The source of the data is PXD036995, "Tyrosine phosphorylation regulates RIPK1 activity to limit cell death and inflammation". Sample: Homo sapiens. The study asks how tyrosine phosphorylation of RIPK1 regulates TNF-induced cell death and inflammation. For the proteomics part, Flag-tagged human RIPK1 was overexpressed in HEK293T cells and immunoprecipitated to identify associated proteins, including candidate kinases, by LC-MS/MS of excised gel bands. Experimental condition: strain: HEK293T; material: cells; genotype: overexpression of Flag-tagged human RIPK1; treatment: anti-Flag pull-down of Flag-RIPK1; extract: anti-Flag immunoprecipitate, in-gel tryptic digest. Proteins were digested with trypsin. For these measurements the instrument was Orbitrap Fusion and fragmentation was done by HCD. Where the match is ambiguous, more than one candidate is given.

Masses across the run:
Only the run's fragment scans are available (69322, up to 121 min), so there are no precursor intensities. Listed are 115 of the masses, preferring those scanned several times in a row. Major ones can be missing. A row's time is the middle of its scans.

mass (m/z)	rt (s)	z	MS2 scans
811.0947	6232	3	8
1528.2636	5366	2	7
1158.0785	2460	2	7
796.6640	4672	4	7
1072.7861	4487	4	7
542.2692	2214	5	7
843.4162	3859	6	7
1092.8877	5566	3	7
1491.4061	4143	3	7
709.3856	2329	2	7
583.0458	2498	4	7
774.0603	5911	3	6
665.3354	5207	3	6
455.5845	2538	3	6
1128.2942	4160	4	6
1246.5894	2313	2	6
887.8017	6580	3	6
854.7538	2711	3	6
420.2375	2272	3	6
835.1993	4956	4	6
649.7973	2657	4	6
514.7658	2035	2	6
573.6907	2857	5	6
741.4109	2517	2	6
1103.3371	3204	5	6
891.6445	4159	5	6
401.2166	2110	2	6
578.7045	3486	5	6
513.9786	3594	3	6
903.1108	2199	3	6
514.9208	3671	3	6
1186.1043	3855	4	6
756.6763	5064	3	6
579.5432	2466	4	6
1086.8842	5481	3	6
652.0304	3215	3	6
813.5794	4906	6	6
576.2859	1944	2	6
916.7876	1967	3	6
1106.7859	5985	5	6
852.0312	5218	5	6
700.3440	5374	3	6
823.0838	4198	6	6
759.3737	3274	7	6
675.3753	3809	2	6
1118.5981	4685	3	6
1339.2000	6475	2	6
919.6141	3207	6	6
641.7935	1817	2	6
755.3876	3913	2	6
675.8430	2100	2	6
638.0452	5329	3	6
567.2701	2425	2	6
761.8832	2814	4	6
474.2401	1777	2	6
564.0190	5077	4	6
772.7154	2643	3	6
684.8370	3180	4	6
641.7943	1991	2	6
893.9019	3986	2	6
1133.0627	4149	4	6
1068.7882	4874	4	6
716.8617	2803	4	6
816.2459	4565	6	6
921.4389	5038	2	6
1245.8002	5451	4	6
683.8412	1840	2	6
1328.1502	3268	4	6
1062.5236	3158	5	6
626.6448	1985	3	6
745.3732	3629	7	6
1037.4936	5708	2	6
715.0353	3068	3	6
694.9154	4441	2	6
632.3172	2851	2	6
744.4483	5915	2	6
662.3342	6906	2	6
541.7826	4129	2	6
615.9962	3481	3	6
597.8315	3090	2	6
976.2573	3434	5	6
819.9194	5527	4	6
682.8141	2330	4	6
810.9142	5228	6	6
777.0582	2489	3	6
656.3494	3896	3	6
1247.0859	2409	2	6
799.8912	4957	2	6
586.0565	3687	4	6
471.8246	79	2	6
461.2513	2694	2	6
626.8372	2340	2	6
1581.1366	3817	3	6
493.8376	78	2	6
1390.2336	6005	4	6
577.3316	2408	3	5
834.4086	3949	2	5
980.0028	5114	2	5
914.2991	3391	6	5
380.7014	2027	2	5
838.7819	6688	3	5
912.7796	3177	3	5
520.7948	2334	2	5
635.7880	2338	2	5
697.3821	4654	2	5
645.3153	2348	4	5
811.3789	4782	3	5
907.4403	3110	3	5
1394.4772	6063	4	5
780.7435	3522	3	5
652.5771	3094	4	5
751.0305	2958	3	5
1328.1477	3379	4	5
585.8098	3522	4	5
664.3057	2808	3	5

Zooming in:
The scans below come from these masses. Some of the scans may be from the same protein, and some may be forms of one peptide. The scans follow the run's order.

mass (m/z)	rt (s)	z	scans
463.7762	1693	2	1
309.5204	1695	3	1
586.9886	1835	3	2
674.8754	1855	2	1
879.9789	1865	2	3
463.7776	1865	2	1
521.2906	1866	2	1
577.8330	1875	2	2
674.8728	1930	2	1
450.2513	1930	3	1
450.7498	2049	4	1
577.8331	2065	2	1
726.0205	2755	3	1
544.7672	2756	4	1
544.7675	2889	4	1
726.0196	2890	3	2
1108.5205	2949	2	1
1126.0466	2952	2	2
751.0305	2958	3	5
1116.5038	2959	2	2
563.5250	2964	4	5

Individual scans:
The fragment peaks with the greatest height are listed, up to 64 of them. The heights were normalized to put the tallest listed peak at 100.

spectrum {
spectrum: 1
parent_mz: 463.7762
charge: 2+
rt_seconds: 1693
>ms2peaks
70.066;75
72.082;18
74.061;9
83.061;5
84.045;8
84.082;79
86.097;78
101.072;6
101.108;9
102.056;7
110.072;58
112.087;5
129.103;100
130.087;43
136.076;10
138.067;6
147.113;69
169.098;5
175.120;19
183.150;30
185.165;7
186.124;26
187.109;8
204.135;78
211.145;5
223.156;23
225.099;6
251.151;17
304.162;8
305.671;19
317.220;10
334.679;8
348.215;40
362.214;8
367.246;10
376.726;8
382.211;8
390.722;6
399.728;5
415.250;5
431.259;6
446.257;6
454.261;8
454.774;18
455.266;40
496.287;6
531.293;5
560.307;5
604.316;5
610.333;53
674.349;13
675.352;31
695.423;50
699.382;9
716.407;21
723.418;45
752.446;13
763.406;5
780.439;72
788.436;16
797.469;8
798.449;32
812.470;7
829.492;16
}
What it could be: {"PIRENLGK": "99%"}
Peak assignments: {"70.066": "immonium P", "84.045": "immonium E-H2O", "84.082": "immonium K-NH3", "86.097": "immonium L/I", "101.108": "immonium K", "102.056": "immonium E", "112.087": "immonium R-NH3", "129.103": "y1-H2O", "130.087": "y1-NH3", "147.113": "y1", "183.150": "a2", "186.124": "y2-H2O", "187.109": "y2-NH3", "204.135": "y2", "211.145": "b2", "305.671": "b5^2", "317.220": "y3", "362.214": "b6^2", "367.246": "b3", "382.211": "b7-NH3^2", "390.722": "b7^2", "415.250": "y7^2", "431.259": "y4", "454.774": "p-H2O^2", "455.266": "p-NH3^2", "496.287": "b4", "560.307": "y5", "610.333": "b5", "695.423": "a6", "699.382": "y6-NH3", "716.407": "y6", "723.418": "b6", "752.446": "a7", "763.406": "b7-NH3", "780.439": "b7", "812.470": "y7-NH3", "829.492": "y7"}

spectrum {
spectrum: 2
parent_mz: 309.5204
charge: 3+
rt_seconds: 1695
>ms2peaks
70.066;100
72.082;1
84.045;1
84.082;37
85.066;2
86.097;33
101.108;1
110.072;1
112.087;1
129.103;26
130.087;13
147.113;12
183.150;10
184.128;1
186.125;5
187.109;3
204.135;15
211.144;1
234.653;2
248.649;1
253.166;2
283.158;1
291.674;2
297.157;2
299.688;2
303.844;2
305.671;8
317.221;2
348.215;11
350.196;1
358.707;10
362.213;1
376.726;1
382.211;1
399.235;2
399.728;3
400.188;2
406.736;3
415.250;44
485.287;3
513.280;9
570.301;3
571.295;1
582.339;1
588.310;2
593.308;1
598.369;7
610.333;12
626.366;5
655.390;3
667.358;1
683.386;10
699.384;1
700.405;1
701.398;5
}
The same neutral mass as scan 1, at another charge and at about the same time. Shared peaks include that scan's b2, b5, b5^2, b6^2, y1, y2, y3 and y7^2.
What it could be: {"PIRENLGK": "99%"}
Peak assignments: {"70.066": "immonium P", "84.045": "immonium E-H2O", "84.082": "immonium K-NH3", "86.097": "immonium L/I", "101.108": "immonium K", "112.087": "immonium R-NH3", "129.103": "y1-H2O", "130.087": "y1-NH3", "147.113": "y1", "183.150": "a2", "184.128": "b3^2", "186.125": "y2-H2O", "187.109": "y2-NH3", "204.135": "y2", "211.144": "b2", "248.649": "b4^2", "297.157": "b5-NH3^2", "303.844": "p-NH3^3", "305.671": "b5^2", "317.221": "y3", "350.196": "y6-NH3^2", "358.707": "y6^2", "362.213": "b6^2", "382.211": "b7-NH3^2", "399.235": "internal IRE", "406.736": "y7-NH3^2", "415.250": "y7^2", "513.280": "internal IREN", "582.339": "a5", "593.308": "b5-NH3", "610.333": "b5", "699.384": "y6-NH3"}

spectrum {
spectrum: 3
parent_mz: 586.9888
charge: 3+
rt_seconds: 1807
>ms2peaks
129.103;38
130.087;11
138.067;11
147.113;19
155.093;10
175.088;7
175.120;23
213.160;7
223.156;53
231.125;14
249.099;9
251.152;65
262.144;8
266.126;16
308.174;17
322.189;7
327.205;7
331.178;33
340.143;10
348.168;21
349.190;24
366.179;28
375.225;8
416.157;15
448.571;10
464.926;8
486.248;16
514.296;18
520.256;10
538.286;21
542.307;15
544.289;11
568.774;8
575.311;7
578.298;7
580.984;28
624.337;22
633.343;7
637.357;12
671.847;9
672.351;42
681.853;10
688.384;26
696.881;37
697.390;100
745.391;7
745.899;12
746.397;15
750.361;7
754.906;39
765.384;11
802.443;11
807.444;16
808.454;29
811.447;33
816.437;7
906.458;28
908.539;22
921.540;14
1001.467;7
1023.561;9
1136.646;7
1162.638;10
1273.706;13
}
What it could be: {"HLDPIRENLGKHW[+15.9949]K": "40%"}
Peak assignments: {"129.103": "y1-H2O", "130.087": "y1-NH3", "147.113": "y1", "223.156": "a2", "251.152": "b2", "331.178": "y2-H2O", "340.143": "internal HW[+15.9949]", "348.168": "b3-H2O", "349.190": "y2", "366.179": "b3", "486.248": "y3", "580.984": "p-H2O^3", "637.357": "b11^2", "688.384": "y11-H2O^2", "696.881": "b12-H2O^2", "697.390": "y11^2", "745.899": "y12-H2O^2", "746.397": "y12-NH3^2", "754.906": "y12^2", "802.443": "y13-H2O^2", "811.447": "y13^2", "1273.706": "b11"}

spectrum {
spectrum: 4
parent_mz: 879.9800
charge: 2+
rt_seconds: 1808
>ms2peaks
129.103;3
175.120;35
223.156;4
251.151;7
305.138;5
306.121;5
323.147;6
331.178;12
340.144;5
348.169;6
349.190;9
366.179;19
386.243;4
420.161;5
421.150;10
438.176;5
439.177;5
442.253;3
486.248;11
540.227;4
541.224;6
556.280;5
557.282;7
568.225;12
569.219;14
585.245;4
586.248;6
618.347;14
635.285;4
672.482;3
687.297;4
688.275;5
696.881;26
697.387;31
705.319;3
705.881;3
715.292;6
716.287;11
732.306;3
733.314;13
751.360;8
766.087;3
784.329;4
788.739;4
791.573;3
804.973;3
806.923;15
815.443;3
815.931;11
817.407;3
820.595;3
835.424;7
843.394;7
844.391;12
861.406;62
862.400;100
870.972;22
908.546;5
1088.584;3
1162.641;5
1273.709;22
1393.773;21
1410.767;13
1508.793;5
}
What it could be: {"HLDPIRENLGKHW[+15.9949]K": "40%"}
Peak assignments: {"129.103": "y1-H2O", "223.156": "a2", "251.151": "b2", "331.178": "y2-H2O", "348.169": "b3-H2O", "349.190": "y2", "366.179": "b3", "486.248": "y3", "696.881": "b12-H2O^2", "697.387": "y11^2", "705.881": "b12^2", "806.923": "b13^2", "870.972": "p-H2O^2", "1088.584": "b9", "1273.709": "b11", "1393.773": "y11", "1410.767": "b12", "1508.793": "y12"}

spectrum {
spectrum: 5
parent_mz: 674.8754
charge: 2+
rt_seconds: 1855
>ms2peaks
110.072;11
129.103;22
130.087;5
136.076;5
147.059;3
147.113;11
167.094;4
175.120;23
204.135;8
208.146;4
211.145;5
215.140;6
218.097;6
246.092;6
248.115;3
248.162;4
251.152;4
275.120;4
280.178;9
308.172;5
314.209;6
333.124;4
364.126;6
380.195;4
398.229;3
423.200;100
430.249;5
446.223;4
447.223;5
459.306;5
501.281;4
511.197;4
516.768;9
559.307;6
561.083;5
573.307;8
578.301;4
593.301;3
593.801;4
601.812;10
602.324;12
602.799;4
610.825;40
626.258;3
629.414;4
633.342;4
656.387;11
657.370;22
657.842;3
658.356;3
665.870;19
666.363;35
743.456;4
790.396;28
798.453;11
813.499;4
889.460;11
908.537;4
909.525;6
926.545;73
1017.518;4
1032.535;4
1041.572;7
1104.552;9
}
Relative to scan 2, the neutral mass is about 422.20 Da heavier. Shared peaks include scan 2's y1 and y2. Shifted by that mass, divided by the ion's charge: scan 2's b2 to 633.342 (b5 here), b5 to 1032.535 (b8 here), b5^2 to 516.768 (b8^2 here), b6^2 to 573.307 (b9^2 here).
What it could be: {"[+57.0215]-HLDPIRENLGK": "60%", "H[+57.0215]LDPIRENLGK": "10%"}
The peaks do not settle the modification site.
Peak assignments (first sequence): {"110.072": "immonium H", "129.103": "y1-H2O", "130.087": "y1-NH3", "147.113": "y1", "167.094": "a1", "204.135": "y2", "211.145": "internal PI", "280.178": "a2", "308.172": "b2", "423.200": "b3", "516.768": "b8^2", "573.307": "b9^2", "593.301": "b10-NH3^2", "593.801": "b10-NH3^2+i", "601.812": "b10^2", "633.342": "b5", "665.870": "p-H2O^2", "666.363": "p-NH3^2", "908.537": "y8-H2O", "909.525": "y8-NH3", "926.545": "y8", "1032.535": "b8", "1041.572": "y9"}

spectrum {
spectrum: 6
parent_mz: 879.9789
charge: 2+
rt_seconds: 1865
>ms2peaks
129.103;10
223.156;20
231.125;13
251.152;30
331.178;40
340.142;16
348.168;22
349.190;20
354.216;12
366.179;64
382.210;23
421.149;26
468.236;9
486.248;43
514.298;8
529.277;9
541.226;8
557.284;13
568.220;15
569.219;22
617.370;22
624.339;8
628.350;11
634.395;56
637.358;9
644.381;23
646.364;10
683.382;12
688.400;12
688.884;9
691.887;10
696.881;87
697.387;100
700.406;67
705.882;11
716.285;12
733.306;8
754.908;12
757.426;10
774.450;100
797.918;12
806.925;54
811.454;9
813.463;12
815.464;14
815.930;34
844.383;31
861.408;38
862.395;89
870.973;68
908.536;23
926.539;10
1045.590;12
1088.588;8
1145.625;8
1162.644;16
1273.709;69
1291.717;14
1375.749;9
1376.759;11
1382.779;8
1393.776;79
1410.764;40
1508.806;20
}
What it could be: {"HLDPIRENLGKHW[+15.9949]K": "90%"}
Peak assignments: {"129.103": "y1-H2O", "223.156": "a2", "251.152": "b2", "331.178": "y2-H2O", "340.142": "internal HW[+15.9949]", "348.168": "b3-H2O", "349.190": "y2", "366.179": "b3", "468.236": "y3-H2O", "486.248": "y3", "628.350": "b11-H2O^2", "637.358": "b11^2", "688.884": "y11-NH3^2", "696.881": "b12-H2O^2", "697.387": "y11^2", "705.882": "b12^2", "754.908": "y12^2", "797.918": "b13-H2O^2", "806.925": "b13^2", "811.454": "y13^2", "870.973": "p-H2O^2", "1088.588": "b9", "1273.709": "b11", "1376.759": "y11-NH3", "1382.779": "a12", "1393.776": "y11", "1410.764": "b12", "1508.806": "y12"}

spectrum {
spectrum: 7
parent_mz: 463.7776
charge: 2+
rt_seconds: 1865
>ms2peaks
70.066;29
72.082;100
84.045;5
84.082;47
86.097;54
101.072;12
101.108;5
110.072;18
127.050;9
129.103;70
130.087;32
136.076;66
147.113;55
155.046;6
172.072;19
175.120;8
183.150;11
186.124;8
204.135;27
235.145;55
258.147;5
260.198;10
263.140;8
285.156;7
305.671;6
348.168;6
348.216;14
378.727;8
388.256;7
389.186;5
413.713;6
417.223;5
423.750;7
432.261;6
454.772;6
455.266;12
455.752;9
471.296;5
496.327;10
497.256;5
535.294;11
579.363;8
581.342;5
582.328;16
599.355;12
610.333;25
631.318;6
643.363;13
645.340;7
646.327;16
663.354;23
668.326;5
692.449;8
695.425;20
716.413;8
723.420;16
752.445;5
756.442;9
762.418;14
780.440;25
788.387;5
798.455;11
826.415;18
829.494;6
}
The same neutral mass as scan 2, at another charge, but 3 min later. Recurring here: scan 2's b5, b5^2, y1 and y2.
What it could be: {"PIRENLGK": "98%"}
Peak assignments: {"70.066": "immonium P", "84.045": "immonium E-H2O", "84.082": "immonium K-NH3", "86.097": "immonium L/I", "101.108": "immonium K", "129.103": "y1-H2O", "130.087": "y1-NH3", "147.113": "y1", "183.150": "a2", "186.124": "y2-H2O", "204.135": "y2", "285.156": "internal NLG", "305.671": "b5^2", "454.772": "p-H2O^2", "455.266": "p-NH3^2", "610.333": "b5", "695.425": "a6", "716.413": "y6", "723.420": "b6", "752.445": "a7", "780.440": "b7", "829.494": "y7"}

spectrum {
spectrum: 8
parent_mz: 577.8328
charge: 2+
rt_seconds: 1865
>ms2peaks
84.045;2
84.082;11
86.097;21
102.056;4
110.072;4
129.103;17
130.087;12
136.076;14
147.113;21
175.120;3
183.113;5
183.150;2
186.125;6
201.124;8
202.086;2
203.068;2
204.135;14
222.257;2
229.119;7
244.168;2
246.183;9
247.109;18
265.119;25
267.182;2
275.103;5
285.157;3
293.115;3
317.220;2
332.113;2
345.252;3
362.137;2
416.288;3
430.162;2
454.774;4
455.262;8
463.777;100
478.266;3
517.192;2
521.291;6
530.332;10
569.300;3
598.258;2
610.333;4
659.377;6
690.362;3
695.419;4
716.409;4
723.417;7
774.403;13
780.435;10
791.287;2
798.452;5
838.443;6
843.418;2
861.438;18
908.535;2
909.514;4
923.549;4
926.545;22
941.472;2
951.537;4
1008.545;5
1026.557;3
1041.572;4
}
Compared with scan 7, this peptide measures about 228.11 Da heavier. Shared peaks include that scan's y1, y2 and y6. Shifted by that mass: that scan's b5 to 838.443 (b7 here), b6 to 951.537 (b8 here), b7 to 1008.545 (b9 here).
What it could be: {"LDPIRENLGK": "99%"}
Peak assignments: {"84.045": "immonium E-H2O", "84.082": "immonium K-NH3", "86.097": "immonium L/I", "102.056": "immonium E", "129.103": "y1-H2O", "130.087": "y1-NH3", "147.113": "y1", "186.125": "y2-H2O", "201.124": "a2", "204.135": "y2", "229.119": "b2", "285.157": "internal NLG", "317.220": "y3", "454.774": "y8-H2O^2", "455.262": "y8-NH3^2", "463.777": "y8^2", "521.291": "y9^2", "610.333": "internal PIREN", "716.409": "y6", "723.417": "internal PIRENL", "838.443": "b7", "908.535": "y8-H2O", "909.514": "y8-NH3", "926.545": "y8", "951.537": "b8", "1008.545": "b9", "1041.572": "y9"}

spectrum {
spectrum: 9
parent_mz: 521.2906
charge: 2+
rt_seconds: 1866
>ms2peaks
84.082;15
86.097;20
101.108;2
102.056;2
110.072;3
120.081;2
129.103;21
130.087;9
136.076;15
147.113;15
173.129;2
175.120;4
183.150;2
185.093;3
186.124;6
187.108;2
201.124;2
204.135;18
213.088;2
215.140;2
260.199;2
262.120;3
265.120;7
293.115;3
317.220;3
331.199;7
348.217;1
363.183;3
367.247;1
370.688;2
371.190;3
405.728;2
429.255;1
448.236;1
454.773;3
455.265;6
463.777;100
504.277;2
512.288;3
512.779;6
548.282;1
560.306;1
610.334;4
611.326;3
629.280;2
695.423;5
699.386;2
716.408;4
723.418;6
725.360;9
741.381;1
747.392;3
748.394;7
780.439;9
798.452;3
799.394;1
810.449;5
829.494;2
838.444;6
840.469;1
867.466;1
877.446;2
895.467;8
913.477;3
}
Against scan 8, the neutral mass is about 113.08 Da lighter. The peaks in common include that scan's y1, y2, y3, y6 and y8^2. Moved by the same mass: scan 8's b7 to 725.360 (b6 here), b8 to 838.444 (b7 here), b9 to 895.467 (b8 here).
What it could be: {"DPIRENLGK": "99%"}
Peak assignments: {"84.082": "immonium K-NH3", "86.097": "immonium L/I", "101.108": "immonium K", "102.056": "immonium E", "129.103": "y1-H2O", "130.087": "y1-NH3", "147.113": "y1", "185.093": "a2", "186.124": "y2-H2O", "187.108": "y2-NH3", "204.135": "y2", "213.088": "b2", "317.220": "y3", "363.183": "b6^2", "367.247": "internal PIR", "448.236": "b8^2", "454.773": "y8-H2O^2", "455.265": "y8-NH3^2", "463.777": "y8^2", "512.288": "p-H2O^2", "512.779": "p-NH3^2", "560.306": "y5", "610.334": "internal PIREN", "699.386": "y6-NH3", "716.408": "y6", "723.418": "internal PIRENL", "725.360": "b6", "810.449": "a7", "829.494": "y7", "838.444": "b7", "867.466": "a8", "895.467": "b8"}

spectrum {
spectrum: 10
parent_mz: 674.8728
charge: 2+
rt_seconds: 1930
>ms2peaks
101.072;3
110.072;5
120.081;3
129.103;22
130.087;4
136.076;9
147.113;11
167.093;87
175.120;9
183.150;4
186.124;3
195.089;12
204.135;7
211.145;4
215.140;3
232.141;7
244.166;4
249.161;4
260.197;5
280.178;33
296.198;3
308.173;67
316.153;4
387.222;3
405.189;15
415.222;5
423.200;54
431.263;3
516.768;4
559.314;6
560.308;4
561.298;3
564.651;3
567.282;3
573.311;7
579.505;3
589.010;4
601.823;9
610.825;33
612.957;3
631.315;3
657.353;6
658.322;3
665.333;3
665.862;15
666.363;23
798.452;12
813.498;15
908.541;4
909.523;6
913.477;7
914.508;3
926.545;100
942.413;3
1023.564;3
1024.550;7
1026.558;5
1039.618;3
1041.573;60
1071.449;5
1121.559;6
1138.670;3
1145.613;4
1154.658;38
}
Against scan 8, this peptide measures about 194.08 Da heavier. Recurring here: scan 8's y1, y2, y8 and y9. Moved by the same mass: scan 8's b2 to 423.200 (b3 here), b8 to 1145.613 (b9 here).
What it could be: {"H[+57.0215]LDPIRENLGK": "75%", "[+57.0215]-HLDPIRENLGK": "10%"}
The peaks do not settle the modification site.
Peak assignments (first sequence): {"110.072": "immonium H", "129.103": "y1-H2O", "130.087": "y1-NH3", "147.113": "y1", "167.093": "a1", "183.150": "internal PI-CO", "186.124": "y2-H2O", "204.135": "y2", "211.145": "internal PI", "280.178": "a2", "308.173": "b2", "405.189": "b3-H2O", "423.200": "b3", "431.263": "y4", "516.768": "b8^2", "560.308": "y5", "573.311": "b9^2", "601.823": "b10^2", "665.862": "p-H2O^2", "666.363": "p-NH3^2", "908.541": "y8-H2O", "909.523": "y8-NH3", "926.545": "y8", "1023.564": "y9-H2O", "1024.550": "y9-NH3", "1041.573": "y9", "1145.613": "b9", "1154.658": "y10"}

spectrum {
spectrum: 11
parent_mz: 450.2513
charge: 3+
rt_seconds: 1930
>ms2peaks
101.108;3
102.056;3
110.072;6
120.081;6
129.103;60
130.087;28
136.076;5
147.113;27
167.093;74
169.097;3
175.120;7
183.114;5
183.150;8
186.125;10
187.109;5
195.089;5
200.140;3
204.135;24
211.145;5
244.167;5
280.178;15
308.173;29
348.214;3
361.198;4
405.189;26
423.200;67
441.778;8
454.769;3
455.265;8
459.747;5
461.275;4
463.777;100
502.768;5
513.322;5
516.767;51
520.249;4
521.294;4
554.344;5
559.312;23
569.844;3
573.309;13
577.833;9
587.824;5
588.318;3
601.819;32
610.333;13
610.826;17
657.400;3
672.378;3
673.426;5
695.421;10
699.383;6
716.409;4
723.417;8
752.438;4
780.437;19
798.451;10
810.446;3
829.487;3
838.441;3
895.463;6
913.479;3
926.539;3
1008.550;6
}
Compared with scan 8, this peptide measures about 194.08 Da heavier. The peaks in common include scan 8's y1, y2, y6, y8, y8^2 and y9^2. Shifted by that mass: that scan's b2 to 423.200 (b3 here).
What it could be: {"H[+57.0215]LDPIRENLGK": "60%", "[+57.0215]-HLDPIRENLGK": "30%"}
The peaks do not settle the modification site.
Peak assignments (first sequence): {"101.108": "immonium K", "102.056": "immonium E", "110.072": "immonium H", "129.103": "y1-H2O", "130.087": "y1-NH3", "147.113": "y1", "167.093": "a1", "183.150": "internal PI-CO", "186.125": "y2-H2O", "187.109": "y2-NH3", "204.135": "y2", "211.145": "internal PI", "280.178": "a2", "308.173": "b2", "405.189": "b3-H2O", "423.200": "b3", "454.769": "y8-H2O^2", "455.265": "y8-NH3^2", "459.747": "b7^2", "463.777": "y8^2", "516.767": "b8^2", "520.249": "b4", "521.294": "y9^2", "573.309": "b9^2", "577.833": "y10^2", "601.819": "b10^2", "610.333": "internal PIREN", "699.383": "y6-NH3", "716.409": "y6", "723.417": "internal PIRENL", "829.487": "y7", "926.539": "y8"}

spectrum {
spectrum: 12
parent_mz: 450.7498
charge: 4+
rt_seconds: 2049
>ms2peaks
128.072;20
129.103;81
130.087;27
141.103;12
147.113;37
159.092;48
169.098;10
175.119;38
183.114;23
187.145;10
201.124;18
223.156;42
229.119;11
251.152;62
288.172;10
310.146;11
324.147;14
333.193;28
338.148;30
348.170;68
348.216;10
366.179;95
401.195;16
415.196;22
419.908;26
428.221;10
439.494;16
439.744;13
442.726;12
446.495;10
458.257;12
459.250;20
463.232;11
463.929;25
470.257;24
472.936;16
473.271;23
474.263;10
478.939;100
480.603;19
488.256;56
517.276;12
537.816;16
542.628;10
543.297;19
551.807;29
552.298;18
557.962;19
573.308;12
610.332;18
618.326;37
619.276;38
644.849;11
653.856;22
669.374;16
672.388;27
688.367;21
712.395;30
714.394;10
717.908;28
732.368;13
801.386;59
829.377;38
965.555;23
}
Compared with scan 6, the neutral mass is about 41.03 Da heavier. Shared peaks include scan 6's b2 and b3. Shifted by that mass, divided by the ion's charge: scan 6's y11^2 to 717.908.
What it could be: {"HLDPIRENLGK[+57.0215]HWK": "65%", "HLDPIRENLGKH[+57.0215]WK": "10%"}
The peaks do not settle the modification site.
Peak assignments (first sequence): {"129.103": "y1-H2O", "130.087": "y1-NH3", "147.113": "y1", "159.092": "immonium W", "201.124": "internal LD-CO", "223.156": "a2", "229.119": "internal LD", "251.152": "b2", "324.147": "internal HW", "333.193": "y2", "348.170": "b3-H2O", "366.179": "b3", "446.495": "p-NH3^4", "463.232": "b4", "470.257": "y3", "478.939": "y11^3", "488.256": "b8^2", "517.276": "y12^3", "573.308": "b10^2", "610.332": "internal PIREN", "669.374": "y10^2", "712.395": "y5", "717.908": "y11^2"}

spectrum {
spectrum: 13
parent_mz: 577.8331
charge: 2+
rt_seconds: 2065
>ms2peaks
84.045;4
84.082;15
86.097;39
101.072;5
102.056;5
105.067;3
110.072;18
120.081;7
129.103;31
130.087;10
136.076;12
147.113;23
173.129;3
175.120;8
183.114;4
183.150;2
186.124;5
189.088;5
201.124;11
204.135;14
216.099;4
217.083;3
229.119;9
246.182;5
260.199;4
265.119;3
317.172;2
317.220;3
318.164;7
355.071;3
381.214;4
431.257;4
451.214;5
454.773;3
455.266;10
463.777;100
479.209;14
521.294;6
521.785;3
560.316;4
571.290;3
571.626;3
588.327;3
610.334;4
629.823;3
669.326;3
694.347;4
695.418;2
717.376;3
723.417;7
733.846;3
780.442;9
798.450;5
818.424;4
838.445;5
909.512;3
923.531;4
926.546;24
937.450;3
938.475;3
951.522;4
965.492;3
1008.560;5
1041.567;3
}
Same precursor as scan 8, but 3 min later. Shared peaks include that scan's b9, y1, y2, y3, y8, y8^2, y9 and y9^2.
What it could be: {"LDPIRENLGK": "99%"}
Peak assignments: {"84.045": "immonium E-H2O", "84.082": "immonium K-NH3", "86.097": "immonium L/I", "102.056": "immonium E", "129.103": "y1-H2O", "130.087": "y1-NH3", "147.113": "y1", "186.124": "y2-H2O", "201.124": "a2", "204.135": "y2", "229.119": "b2", "317.220": "y3", "454.773": "y8-H2O^2", "455.266": "y8-NH3^2", "463.777": "y8^2", "521.294": "y9^2", "610.334": "internal PIREN", "723.417": "internal PIRENL", "838.445": "b7", "909.512": "y8-NH3", "923.531": "a8", "926.546": "y8", "951.522": "b8", "1008.560": "b9", "1041.567": "y9"}

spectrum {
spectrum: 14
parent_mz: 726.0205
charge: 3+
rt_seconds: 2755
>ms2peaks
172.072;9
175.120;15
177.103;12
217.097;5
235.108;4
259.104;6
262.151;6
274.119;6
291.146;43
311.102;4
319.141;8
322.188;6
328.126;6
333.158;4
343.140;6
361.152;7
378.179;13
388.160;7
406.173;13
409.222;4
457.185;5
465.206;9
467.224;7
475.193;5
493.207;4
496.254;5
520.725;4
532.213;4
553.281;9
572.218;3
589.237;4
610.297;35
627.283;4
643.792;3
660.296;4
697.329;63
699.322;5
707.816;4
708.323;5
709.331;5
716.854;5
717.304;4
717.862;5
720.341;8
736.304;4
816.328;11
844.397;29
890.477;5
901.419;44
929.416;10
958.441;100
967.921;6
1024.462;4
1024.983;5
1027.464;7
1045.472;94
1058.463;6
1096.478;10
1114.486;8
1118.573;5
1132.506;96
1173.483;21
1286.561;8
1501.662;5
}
What it could be: {"KLGFTQSQIDEID[-18.0106]HDYER": "45%", "KLGFTQSQIDEIDHD[-18.0106]YER": "45%"}
The peaks do not settle the modification site.
Peak assignments (first sequence): {"175.120": "y1", "465.206": "y7^2", "467.224": "y3", "520.725": "y8-H2O^2", "643.792": "y10^2", "707.816": "y11^2", "708.323": "y11^2+i", "720.341": "p-NH3^3", "816.328": "y6", "890.477": "b8", "929.416": "y7", "967.921": "y16^2", "1024.462": "y17^2", "1058.463": "y8", "1118.573": "b10", "1173.483": "y9", "1286.561": "y10", "1501.662": "y12"}

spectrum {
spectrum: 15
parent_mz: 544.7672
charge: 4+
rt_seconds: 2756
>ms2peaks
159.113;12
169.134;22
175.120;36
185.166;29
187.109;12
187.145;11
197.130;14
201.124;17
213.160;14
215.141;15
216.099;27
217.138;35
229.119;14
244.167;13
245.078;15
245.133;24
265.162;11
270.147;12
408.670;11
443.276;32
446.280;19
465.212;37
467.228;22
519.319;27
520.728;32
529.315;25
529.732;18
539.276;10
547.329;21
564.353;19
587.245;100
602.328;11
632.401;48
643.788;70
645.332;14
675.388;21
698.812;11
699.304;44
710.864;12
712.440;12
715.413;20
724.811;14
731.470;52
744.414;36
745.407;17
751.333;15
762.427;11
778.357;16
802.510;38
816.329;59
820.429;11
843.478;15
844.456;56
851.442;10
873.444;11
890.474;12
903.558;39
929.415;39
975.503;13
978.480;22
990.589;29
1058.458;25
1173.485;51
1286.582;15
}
What it could be: {"KLGFTQSQIDEID[-18.0106]HDYER": "45%", "KLGFTQSQIDEIDHD[-18.0106]YER": "45%"}
The peaks do not settle the modification site.
Peak assignments (first sequence): {"175.120": "y1", "201.124": "internal ID-CO", "216.099": "internal QS", "229.119": "internal ID", "245.078": "internal DE", "265.162": "b5-H2O^2", "408.670": "y6^2", "446.280": "b4", "465.212": "y7^2", "467.228": "y3", "520.728": "y8-H2O^2", "529.315": "b5-H2O", "529.732": "y8^2", "547.329": "b5", "587.245": "y9^2", "643.788": "y10^2", "675.388": "b6", "698.812": "y11-H2O^2", "699.304": "y11-NH3^2", "744.414": "b7-H2O", "751.333": "y12^2", "762.427": "b7", "816.329": "y6", "873.444": "b8-NH3", "890.474": "b8", "929.415": "y7", "1058.458": "y8", "1173.485": "y9", "1286.582": "y10"}

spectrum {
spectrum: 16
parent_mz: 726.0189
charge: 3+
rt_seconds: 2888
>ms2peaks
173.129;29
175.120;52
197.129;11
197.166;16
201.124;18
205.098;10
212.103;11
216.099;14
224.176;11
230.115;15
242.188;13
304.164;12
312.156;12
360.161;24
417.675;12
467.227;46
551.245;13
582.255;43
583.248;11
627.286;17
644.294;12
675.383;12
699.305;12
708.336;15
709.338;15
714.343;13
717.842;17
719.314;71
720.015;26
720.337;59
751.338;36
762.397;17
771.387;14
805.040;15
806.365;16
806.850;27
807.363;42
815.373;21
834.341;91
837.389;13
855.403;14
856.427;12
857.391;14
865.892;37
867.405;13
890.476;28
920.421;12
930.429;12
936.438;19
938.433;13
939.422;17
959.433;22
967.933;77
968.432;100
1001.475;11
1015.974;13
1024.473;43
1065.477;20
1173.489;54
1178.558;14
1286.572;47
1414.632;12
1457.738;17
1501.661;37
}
What it could be: {"KLGFTQSQID[-18.0106]EIDHDYER": "60%", "KLGFTQSQIDE[-18.0106]IDHDYER": "25%"}
The peaks do not settle the modification site.
Peak assignments (first sequence): {"175.120": "y1", "205.098": "internal GF", "212.103": "internal TQ-H2O", "216.099": "internal QS", "224.176": "b2-H2O", "230.115": "internal TQ", "242.188": "b2", "304.164": "y2", "360.161": "y5^2", "417.675": "y6^2", "467.227": "y3", "582.255": "y4", "675.383": "b6", "699.305": "y11-NH3^2", "719.314": "y5", "720.015": "p-H2O^3", "720.337": "p-NH3^3", "751.338": "y12^2", "806.365": "y13-H2O^2", "806.850": "y13-NH3^2", "815.373": "y13^2", "834.341": "y6", "865.892": "y14^2", "890.476": "b8", "930.429": "y15-H2O^2", "939.422": "y15^2", "967.933": "y16^2", "968.432": "y16^2+i", "1001.475": "b17^2", "1015.974": "y17-NH3^2", "1024.473": "y17^2", "1173.489": "y9", "1286.572": "y10", "1414.632": "y11", "1457.738": "b13", "1501.661": "y12"}

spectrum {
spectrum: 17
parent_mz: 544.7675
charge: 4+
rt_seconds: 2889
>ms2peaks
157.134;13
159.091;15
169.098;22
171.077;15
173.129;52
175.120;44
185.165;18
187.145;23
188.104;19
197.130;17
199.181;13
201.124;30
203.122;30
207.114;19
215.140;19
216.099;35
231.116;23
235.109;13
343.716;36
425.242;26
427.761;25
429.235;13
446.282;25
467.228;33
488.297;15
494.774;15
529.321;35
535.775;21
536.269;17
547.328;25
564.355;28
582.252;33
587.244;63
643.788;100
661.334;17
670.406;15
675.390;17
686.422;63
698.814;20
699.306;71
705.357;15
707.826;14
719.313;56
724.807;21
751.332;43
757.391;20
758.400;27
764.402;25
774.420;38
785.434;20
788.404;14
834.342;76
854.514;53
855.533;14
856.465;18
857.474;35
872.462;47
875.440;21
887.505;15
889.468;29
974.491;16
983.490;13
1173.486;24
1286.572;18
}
What it could be: {"KLGFTQSQID[-18.0106]EIDHDYER": "55%", "KLGFTQSQIDE[-18.0106]IDHDYER": "30%"}
The peaks do not settle the modification site.
Peak assignments (first sequence): {"175.120": "y1", "188.104": "internal QS-CO", "216.099": "internal QS", "446.282": "b4", "467.228": "y3", "529.321": "b5-H2O", "547.328": "b5", "582.252": "y4", "587.244": "y9^2", "643.788": "y10^2", "675.390": "b6", "698.814": "y11-H2O^2", "699.306": "y11-NH3^2", "707.826": "y11^2", "719.313": "y5", "751.332": "y12^2", "834.342": "y6", "872.462": "b8-H2O", "1173.486": "y9", "1286.572": "y10"}

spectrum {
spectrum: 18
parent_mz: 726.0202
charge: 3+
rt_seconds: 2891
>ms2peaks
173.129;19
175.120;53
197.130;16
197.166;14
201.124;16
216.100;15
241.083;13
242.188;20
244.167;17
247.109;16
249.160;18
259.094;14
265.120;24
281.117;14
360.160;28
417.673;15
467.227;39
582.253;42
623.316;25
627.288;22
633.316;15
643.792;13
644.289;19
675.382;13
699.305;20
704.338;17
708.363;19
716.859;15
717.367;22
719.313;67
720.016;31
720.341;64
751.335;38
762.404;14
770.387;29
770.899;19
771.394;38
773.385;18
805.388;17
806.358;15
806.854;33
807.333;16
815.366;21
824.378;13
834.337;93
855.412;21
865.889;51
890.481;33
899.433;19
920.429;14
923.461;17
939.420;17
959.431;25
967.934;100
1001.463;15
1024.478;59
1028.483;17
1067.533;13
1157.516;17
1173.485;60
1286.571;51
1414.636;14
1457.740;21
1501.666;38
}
What it could be: {"KLGFTQSQID[-18.0106]EIDHDYER": "60%", "KLGFTQSQIDE[-18.0106]IDHDYER": "25%"}
The peaks do not settle the modification site.
Peak assignments (first sequence): {"175.120": "y1", "216.100": "internal QS", "242.188": "b2", "360.160": "y5^2", "417.673": "y6^2", "467.227": "y3", "582.253": "y4", "643.792": "y10^2", "644.289": "y10^2+i", "675.382": "b6", "699.305": "y11-NH3^2", "719.313": "y5", "720.016": "p-H2O^3", "720.341": "p-NH3^3", "751.335": "y12^2", "806.358": "y13-H2O^2", "806.854": "y13-NH3^2", "815.366": "y13^2", "834.337": "y6", "855.412": "b15^2", "865.889": "y14^2", "890.481": "b8", "939.420": "y15^2", "959.431": "y16-NH3^2", "967.934": "y16^2", "1001.463": "b17^2", "1024.478": "y17^2", "1173.485": "y9", "1286.571": "y10", "1414.636": "y11", "1457.740": "b13", "1501.666": "y12"}

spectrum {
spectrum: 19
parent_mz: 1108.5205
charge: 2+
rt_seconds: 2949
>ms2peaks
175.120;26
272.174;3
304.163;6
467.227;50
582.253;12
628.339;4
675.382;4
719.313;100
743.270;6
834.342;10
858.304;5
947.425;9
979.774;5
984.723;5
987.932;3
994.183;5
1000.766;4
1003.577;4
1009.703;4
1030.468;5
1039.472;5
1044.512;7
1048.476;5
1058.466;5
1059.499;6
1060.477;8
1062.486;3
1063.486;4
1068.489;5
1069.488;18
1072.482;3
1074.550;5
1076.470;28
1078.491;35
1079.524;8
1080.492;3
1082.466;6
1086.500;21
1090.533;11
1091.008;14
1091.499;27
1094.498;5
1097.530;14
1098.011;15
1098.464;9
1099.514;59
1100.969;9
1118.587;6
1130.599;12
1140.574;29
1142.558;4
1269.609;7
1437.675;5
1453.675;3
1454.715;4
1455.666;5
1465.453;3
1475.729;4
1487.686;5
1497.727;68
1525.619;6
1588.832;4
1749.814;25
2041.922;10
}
What it could be: {"KLGFTQSQIDEIDHDYER and a sodium ion in place of a proton (+21.982 Da), position not fixed by the fragments": "90%"}
Peak assignments: {"175.120": "y1", "304.163": "y2", "467.227": "y3", "582.253": "y4", "675.382": "b6", "719.313": "y5", "834.342": "y6", "947.425": "y7", "987.932": "y16^2", "1058.466": "y8-H2O", "1076.470": "y8", "1099.514": "p-H2O^2", "1140.574": "b10", "1269.609": "b11", "1497.727": "b13", "1749.814": "b15", "2041.922": "b17"}

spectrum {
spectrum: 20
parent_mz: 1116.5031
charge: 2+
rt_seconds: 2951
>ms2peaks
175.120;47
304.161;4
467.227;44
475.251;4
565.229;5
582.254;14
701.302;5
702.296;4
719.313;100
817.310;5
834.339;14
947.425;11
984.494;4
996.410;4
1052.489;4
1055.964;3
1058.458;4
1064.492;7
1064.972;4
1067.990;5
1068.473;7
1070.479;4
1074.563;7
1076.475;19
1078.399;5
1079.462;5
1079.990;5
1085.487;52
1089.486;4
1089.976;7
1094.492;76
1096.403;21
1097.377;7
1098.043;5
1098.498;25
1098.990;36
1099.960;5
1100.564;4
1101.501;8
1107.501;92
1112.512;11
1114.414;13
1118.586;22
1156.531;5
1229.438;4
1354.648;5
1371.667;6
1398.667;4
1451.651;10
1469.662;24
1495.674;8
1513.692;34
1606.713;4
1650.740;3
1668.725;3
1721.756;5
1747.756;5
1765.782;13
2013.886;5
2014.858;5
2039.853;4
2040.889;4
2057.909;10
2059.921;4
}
Against scan 19, the neutral mass is about 15.97 Da heavier. Shared peaks include scan 19's y1, y2, y3, y4, y5, y6 and y7. Moved by the same mass: scan 19's b13 to 1513.692, b15 to 1765.782.
What it could be: {"KLGFTQSQIDEIDHDYER with a calcium ion in place of two protons (+37.947 Da) (unlocalised)": "90%"}
Peak assignments: {"175.120": "y1", "304.161": "y2", "467.227": "y3", "565.229": "y4-NH3", "582.254": "y4", "701.302": "y5-H2O", "719.313": "y5", "817.310": "y6-NH3", "834.339": "y6", "947.425": "y7", "1096.403": "y8-H2O", "1097.377": "y8-NH3", "1107.501": "p-H2O^2", "1114.414": "y8", "1118.586": "b10", "1229.438": "y9", "1398.667": "b12", "1495.674": "b13-H2O", "1513.692": "b13", "1650.740": "b14", "1747.756": "b15-H2O", "1765.782": "b15", "2039.853": "b17-H2O"}

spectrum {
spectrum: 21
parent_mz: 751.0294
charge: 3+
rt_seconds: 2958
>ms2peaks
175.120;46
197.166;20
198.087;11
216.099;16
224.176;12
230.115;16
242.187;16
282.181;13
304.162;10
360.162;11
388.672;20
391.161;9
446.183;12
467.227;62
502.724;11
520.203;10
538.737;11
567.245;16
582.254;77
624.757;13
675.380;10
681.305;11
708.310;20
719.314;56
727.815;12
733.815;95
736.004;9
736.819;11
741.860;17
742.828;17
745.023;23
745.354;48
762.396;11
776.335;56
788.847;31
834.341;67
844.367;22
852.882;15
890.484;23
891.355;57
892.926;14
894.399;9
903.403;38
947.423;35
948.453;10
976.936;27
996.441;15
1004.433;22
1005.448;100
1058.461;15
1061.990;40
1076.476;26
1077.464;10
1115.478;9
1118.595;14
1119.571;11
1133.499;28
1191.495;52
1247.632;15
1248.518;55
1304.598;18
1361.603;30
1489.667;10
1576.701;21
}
Relative to scan 20, the neutral mass is about 19.07 Da heavier. Shared peaks include that scan's b10, y1, y2, y3 and y4. Shifted by that mass: that scan's y8 to 1133.499, y9 to 1248.518.
What it could be: {"KLGFTQSQIDEIDH[+57.0215]DYER": "70%"}
Peak assignments: {"175.120": "y1", "198.087": "internal QS-H2O", "216.099": "internal QS", "224.176": "b2-H2O", "230.115": "internal TQ", "242.187": "b2", "282.181": "b3-NH3", "304.162": "y2", "388.672": "y5^2", "446.183": "y6^2", "467.227": "y3", "502.724": "y7^2", "567.245": "y8^2", "582.254": "y4", "624.757": "y9^2", "675.380": "b6", "681.305": "y10^2", "736.819": "y11-NH3^2", "745.023": "p-H2O^3", "745.354": "p-NH3^3", "776.335": "y5", "788.847": "y12^2", "844.367": "y13-NH3^2", "852.882": "y13^2", "890.484": "b8", "891.355": "y6", "892.926": "b15^2", "894.399": "y14-H2O^2", "903.403": "y14^2", "976.936": "y15^2", "996.441": "y16-H2O^2", "1004.433": "y7", "1005.448": "y16^2", "1061.990": "y17^2", "1115.478": "y8-H2O", "1118.595": "b10", "1133.499": "y8", "1247.632": "b11", "1248.518": "y9", "1361.603": "y10", "1489.667": "y11", "1576.701": "y12"}

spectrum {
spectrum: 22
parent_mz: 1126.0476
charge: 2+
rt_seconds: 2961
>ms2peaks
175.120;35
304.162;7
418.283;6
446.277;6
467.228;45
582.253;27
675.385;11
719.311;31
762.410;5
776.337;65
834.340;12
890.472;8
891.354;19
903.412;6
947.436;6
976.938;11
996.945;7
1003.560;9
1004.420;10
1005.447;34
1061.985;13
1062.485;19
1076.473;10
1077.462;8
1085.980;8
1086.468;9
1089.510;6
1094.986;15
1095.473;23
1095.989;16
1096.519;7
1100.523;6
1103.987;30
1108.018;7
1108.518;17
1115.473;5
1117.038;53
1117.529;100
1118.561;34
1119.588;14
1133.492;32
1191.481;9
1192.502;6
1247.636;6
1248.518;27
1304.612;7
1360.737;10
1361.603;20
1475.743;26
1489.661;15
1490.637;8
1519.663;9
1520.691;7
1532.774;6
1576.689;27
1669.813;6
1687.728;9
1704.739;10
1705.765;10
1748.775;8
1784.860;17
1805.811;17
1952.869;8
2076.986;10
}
Relative to scan 20, this peptide measures about 19.09 Da heavier. Shared peaks include that scan's y1, y2, y3 and y4. Shifted by that mass: scan 20's b14 to 1669.813, b15 to 1784.860, y8 to 1133.492, y9 to 1248.518.
What it could be: {"KLGFTQSQIDEIDH[+57.0215]DYER": "65%", "KLGFTQSQIDE[+57.0215]IDHDYER": "5%"}
The peaks do not settle the modification site.
Peak assignments (first sequence): {"175.120": "y1", "304.162": "y2", "418.283": "a4", "446.277": "b4", "467.228": "y3", "582.253": "y4", "675.385": "b6", "762.410": "b7", "776.337": "y5", "890.472": "b8", "891.354": "y6", "903.412": "y14^2", "976.938": "y15^2", "996.945": "y16-NH3^2", "1003.560": "b9", "1005.447": "y16^2", "1061.985": "y17^2", "1062.485": "y17^2+i", "1115.473": "y8-H2O", "1117.038": "p-H2O^2", "1117.529": "p-NH3^2", "1133.492": "y8", "1247.636": "b11", "1248.518": "y9", "1360.737": "b12", "1361.603": "y10", "1475.743": "b13", "1489.661": "y11", "1576.689": "y12", "1669.813": "b14", "1687.728": "y13-NH3", "1704.739": "y13", "1784.860": "b15", "1805.811": "y14", "1952.869": "y15", "2076.986": "b17"}

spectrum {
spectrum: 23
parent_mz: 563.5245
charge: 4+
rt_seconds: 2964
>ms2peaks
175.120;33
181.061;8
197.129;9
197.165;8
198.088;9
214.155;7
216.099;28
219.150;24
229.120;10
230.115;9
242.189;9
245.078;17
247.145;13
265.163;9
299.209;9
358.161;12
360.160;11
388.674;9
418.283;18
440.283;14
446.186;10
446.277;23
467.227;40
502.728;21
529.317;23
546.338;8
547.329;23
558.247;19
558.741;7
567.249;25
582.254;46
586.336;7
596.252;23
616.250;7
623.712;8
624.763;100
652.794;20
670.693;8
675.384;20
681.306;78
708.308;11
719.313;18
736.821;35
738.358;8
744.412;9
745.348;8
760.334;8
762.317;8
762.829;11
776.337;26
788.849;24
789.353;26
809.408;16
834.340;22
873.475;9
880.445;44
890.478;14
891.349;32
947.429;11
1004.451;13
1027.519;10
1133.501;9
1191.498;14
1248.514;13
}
Compared with scan 20, the neutral mass is about 19.08 Da heavier. Recurring here: scan 20's y1, y3 and y4. Shifted by that mass: scan 20's y8 to 1133.501, y9 to 1248.514.
What it could be: {"KLGFTQSQIDEIDH[+57.0215]DYER": "65%", "KLGFTQSQIDEID[+57.0215]HDYER": "10%"}
The peaks do not settle the modification site.
Peak assignments (first sequence): {"175.120": "y1", "198.088": "internal QS-H2O", "216.099": "internal QS", "229.120": "internal ID", "230.115": "internal TQ", "242.189": "b2", "245.078": "internal DE", "265.163": "b5-H2O^2", "299.209": "b3", "358.161": "internal IDE", "388.674": "y5^2", "418.283": "a4", "446.186": "y6^2", "446.277": "b4", "467.227": "y3", "502.728": "y7^2", "529.317": "b5-H2O", "547.329": "b5", "558.247": "y8-H2O^2", "558.741": "y8-NH3^2", "567.249": "y8^2", "582.254": "y4", "616.250": "y9-NH3^2", "624.763": "y9^2", "675.384": "b6", "681.306": "y10^2", "736.821": "y11-NH3^2", "744.412": "b7-H2O", "776.337": "y5", "788.849": "y12^2", "789.353": "y12^2+i", "890.478": "b8", "1004.451": "y7", "1133.501": "y8", "1248.514": "y9"}

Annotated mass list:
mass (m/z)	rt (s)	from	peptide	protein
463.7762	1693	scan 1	PIRENLGK	RIPK1
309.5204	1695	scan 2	PIRENLGK	RIPK1
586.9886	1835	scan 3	HLDPIRENLGKHW[+15.9949]K (only a guess)	RIPK1, if the peptide is right
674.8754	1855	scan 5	[+57.0215]-HLDPIRENLGK (uncertain)	RIPK1, if the peptide is right
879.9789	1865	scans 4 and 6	HLDPIRENLGKHW[+15.9949]K	RIPK1
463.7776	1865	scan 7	PIRENLGK	RIPK1
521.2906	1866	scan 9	DPIRENLGK	RIPK1
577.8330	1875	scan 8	LDPIRENLGK	RIPK1
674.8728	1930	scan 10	H[+57.0215]LDPIRENLGK (site uncertain)	RIPK1
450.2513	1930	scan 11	H[+57.0215]LDPIRENLGK (site uncertain)	RIPK1
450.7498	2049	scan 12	HLDPIRENLGK[+57.0215]HWK (uncertain)	RIPK1, if the peptide is right
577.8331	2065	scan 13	LDPIRENLGK	RIPK1
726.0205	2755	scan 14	KLGFTQSQIDEID[-18.0106]HDYER (site uncertain)	RIPK1
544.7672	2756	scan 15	KLGFTQSQIDEID[-18.0106]HDYER (site uncertain)	RIPK1
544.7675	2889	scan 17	KLGFTQSQID[-18.0106]EIDHDYER (site uncertain)	RIPK1
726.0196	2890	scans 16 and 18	KLGFTQSQID[-18.0106]EIDHDYER (site uncertain)	RIPK1
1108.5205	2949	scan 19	KLGFTQSQIDEIDHDYER, carrying a sodium ion in place of a proton (+21.982 Da) at an undetermined site	RIPK1
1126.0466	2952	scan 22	KLGFTQSQIDEIDH[+57.0215]DYER (uncertain)	RIPK1, if the peptide is right
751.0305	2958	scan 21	KLGFTQSQIDEIDH[+57.0215]DYER (uncertain)	RIPK1, if the peptide is right
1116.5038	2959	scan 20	KLGFTQSQIDEIDHDYER plus a calcium ion in place of two protons (+37.947 Da), site not determined	RIPK1
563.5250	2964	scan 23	KLGFTQSQIDEIDH[+57.0215]DYER (uncertain)	RIPK1, if the peptide is right

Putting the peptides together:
- Scans 1, 2, 6, 7, 8, 9, 10, 11, 13, 14, 15, 16, 17, 18, 19 and 20: 6 peptides of Receptor-interacting serine/threonine-protein kinase 1 (RIPK1, Q13546). These scans cover residues 586-599 and 604-621 of its 671 residues. Scans 3, 4, 5, 12, 21, 22 and 23 may belong here too.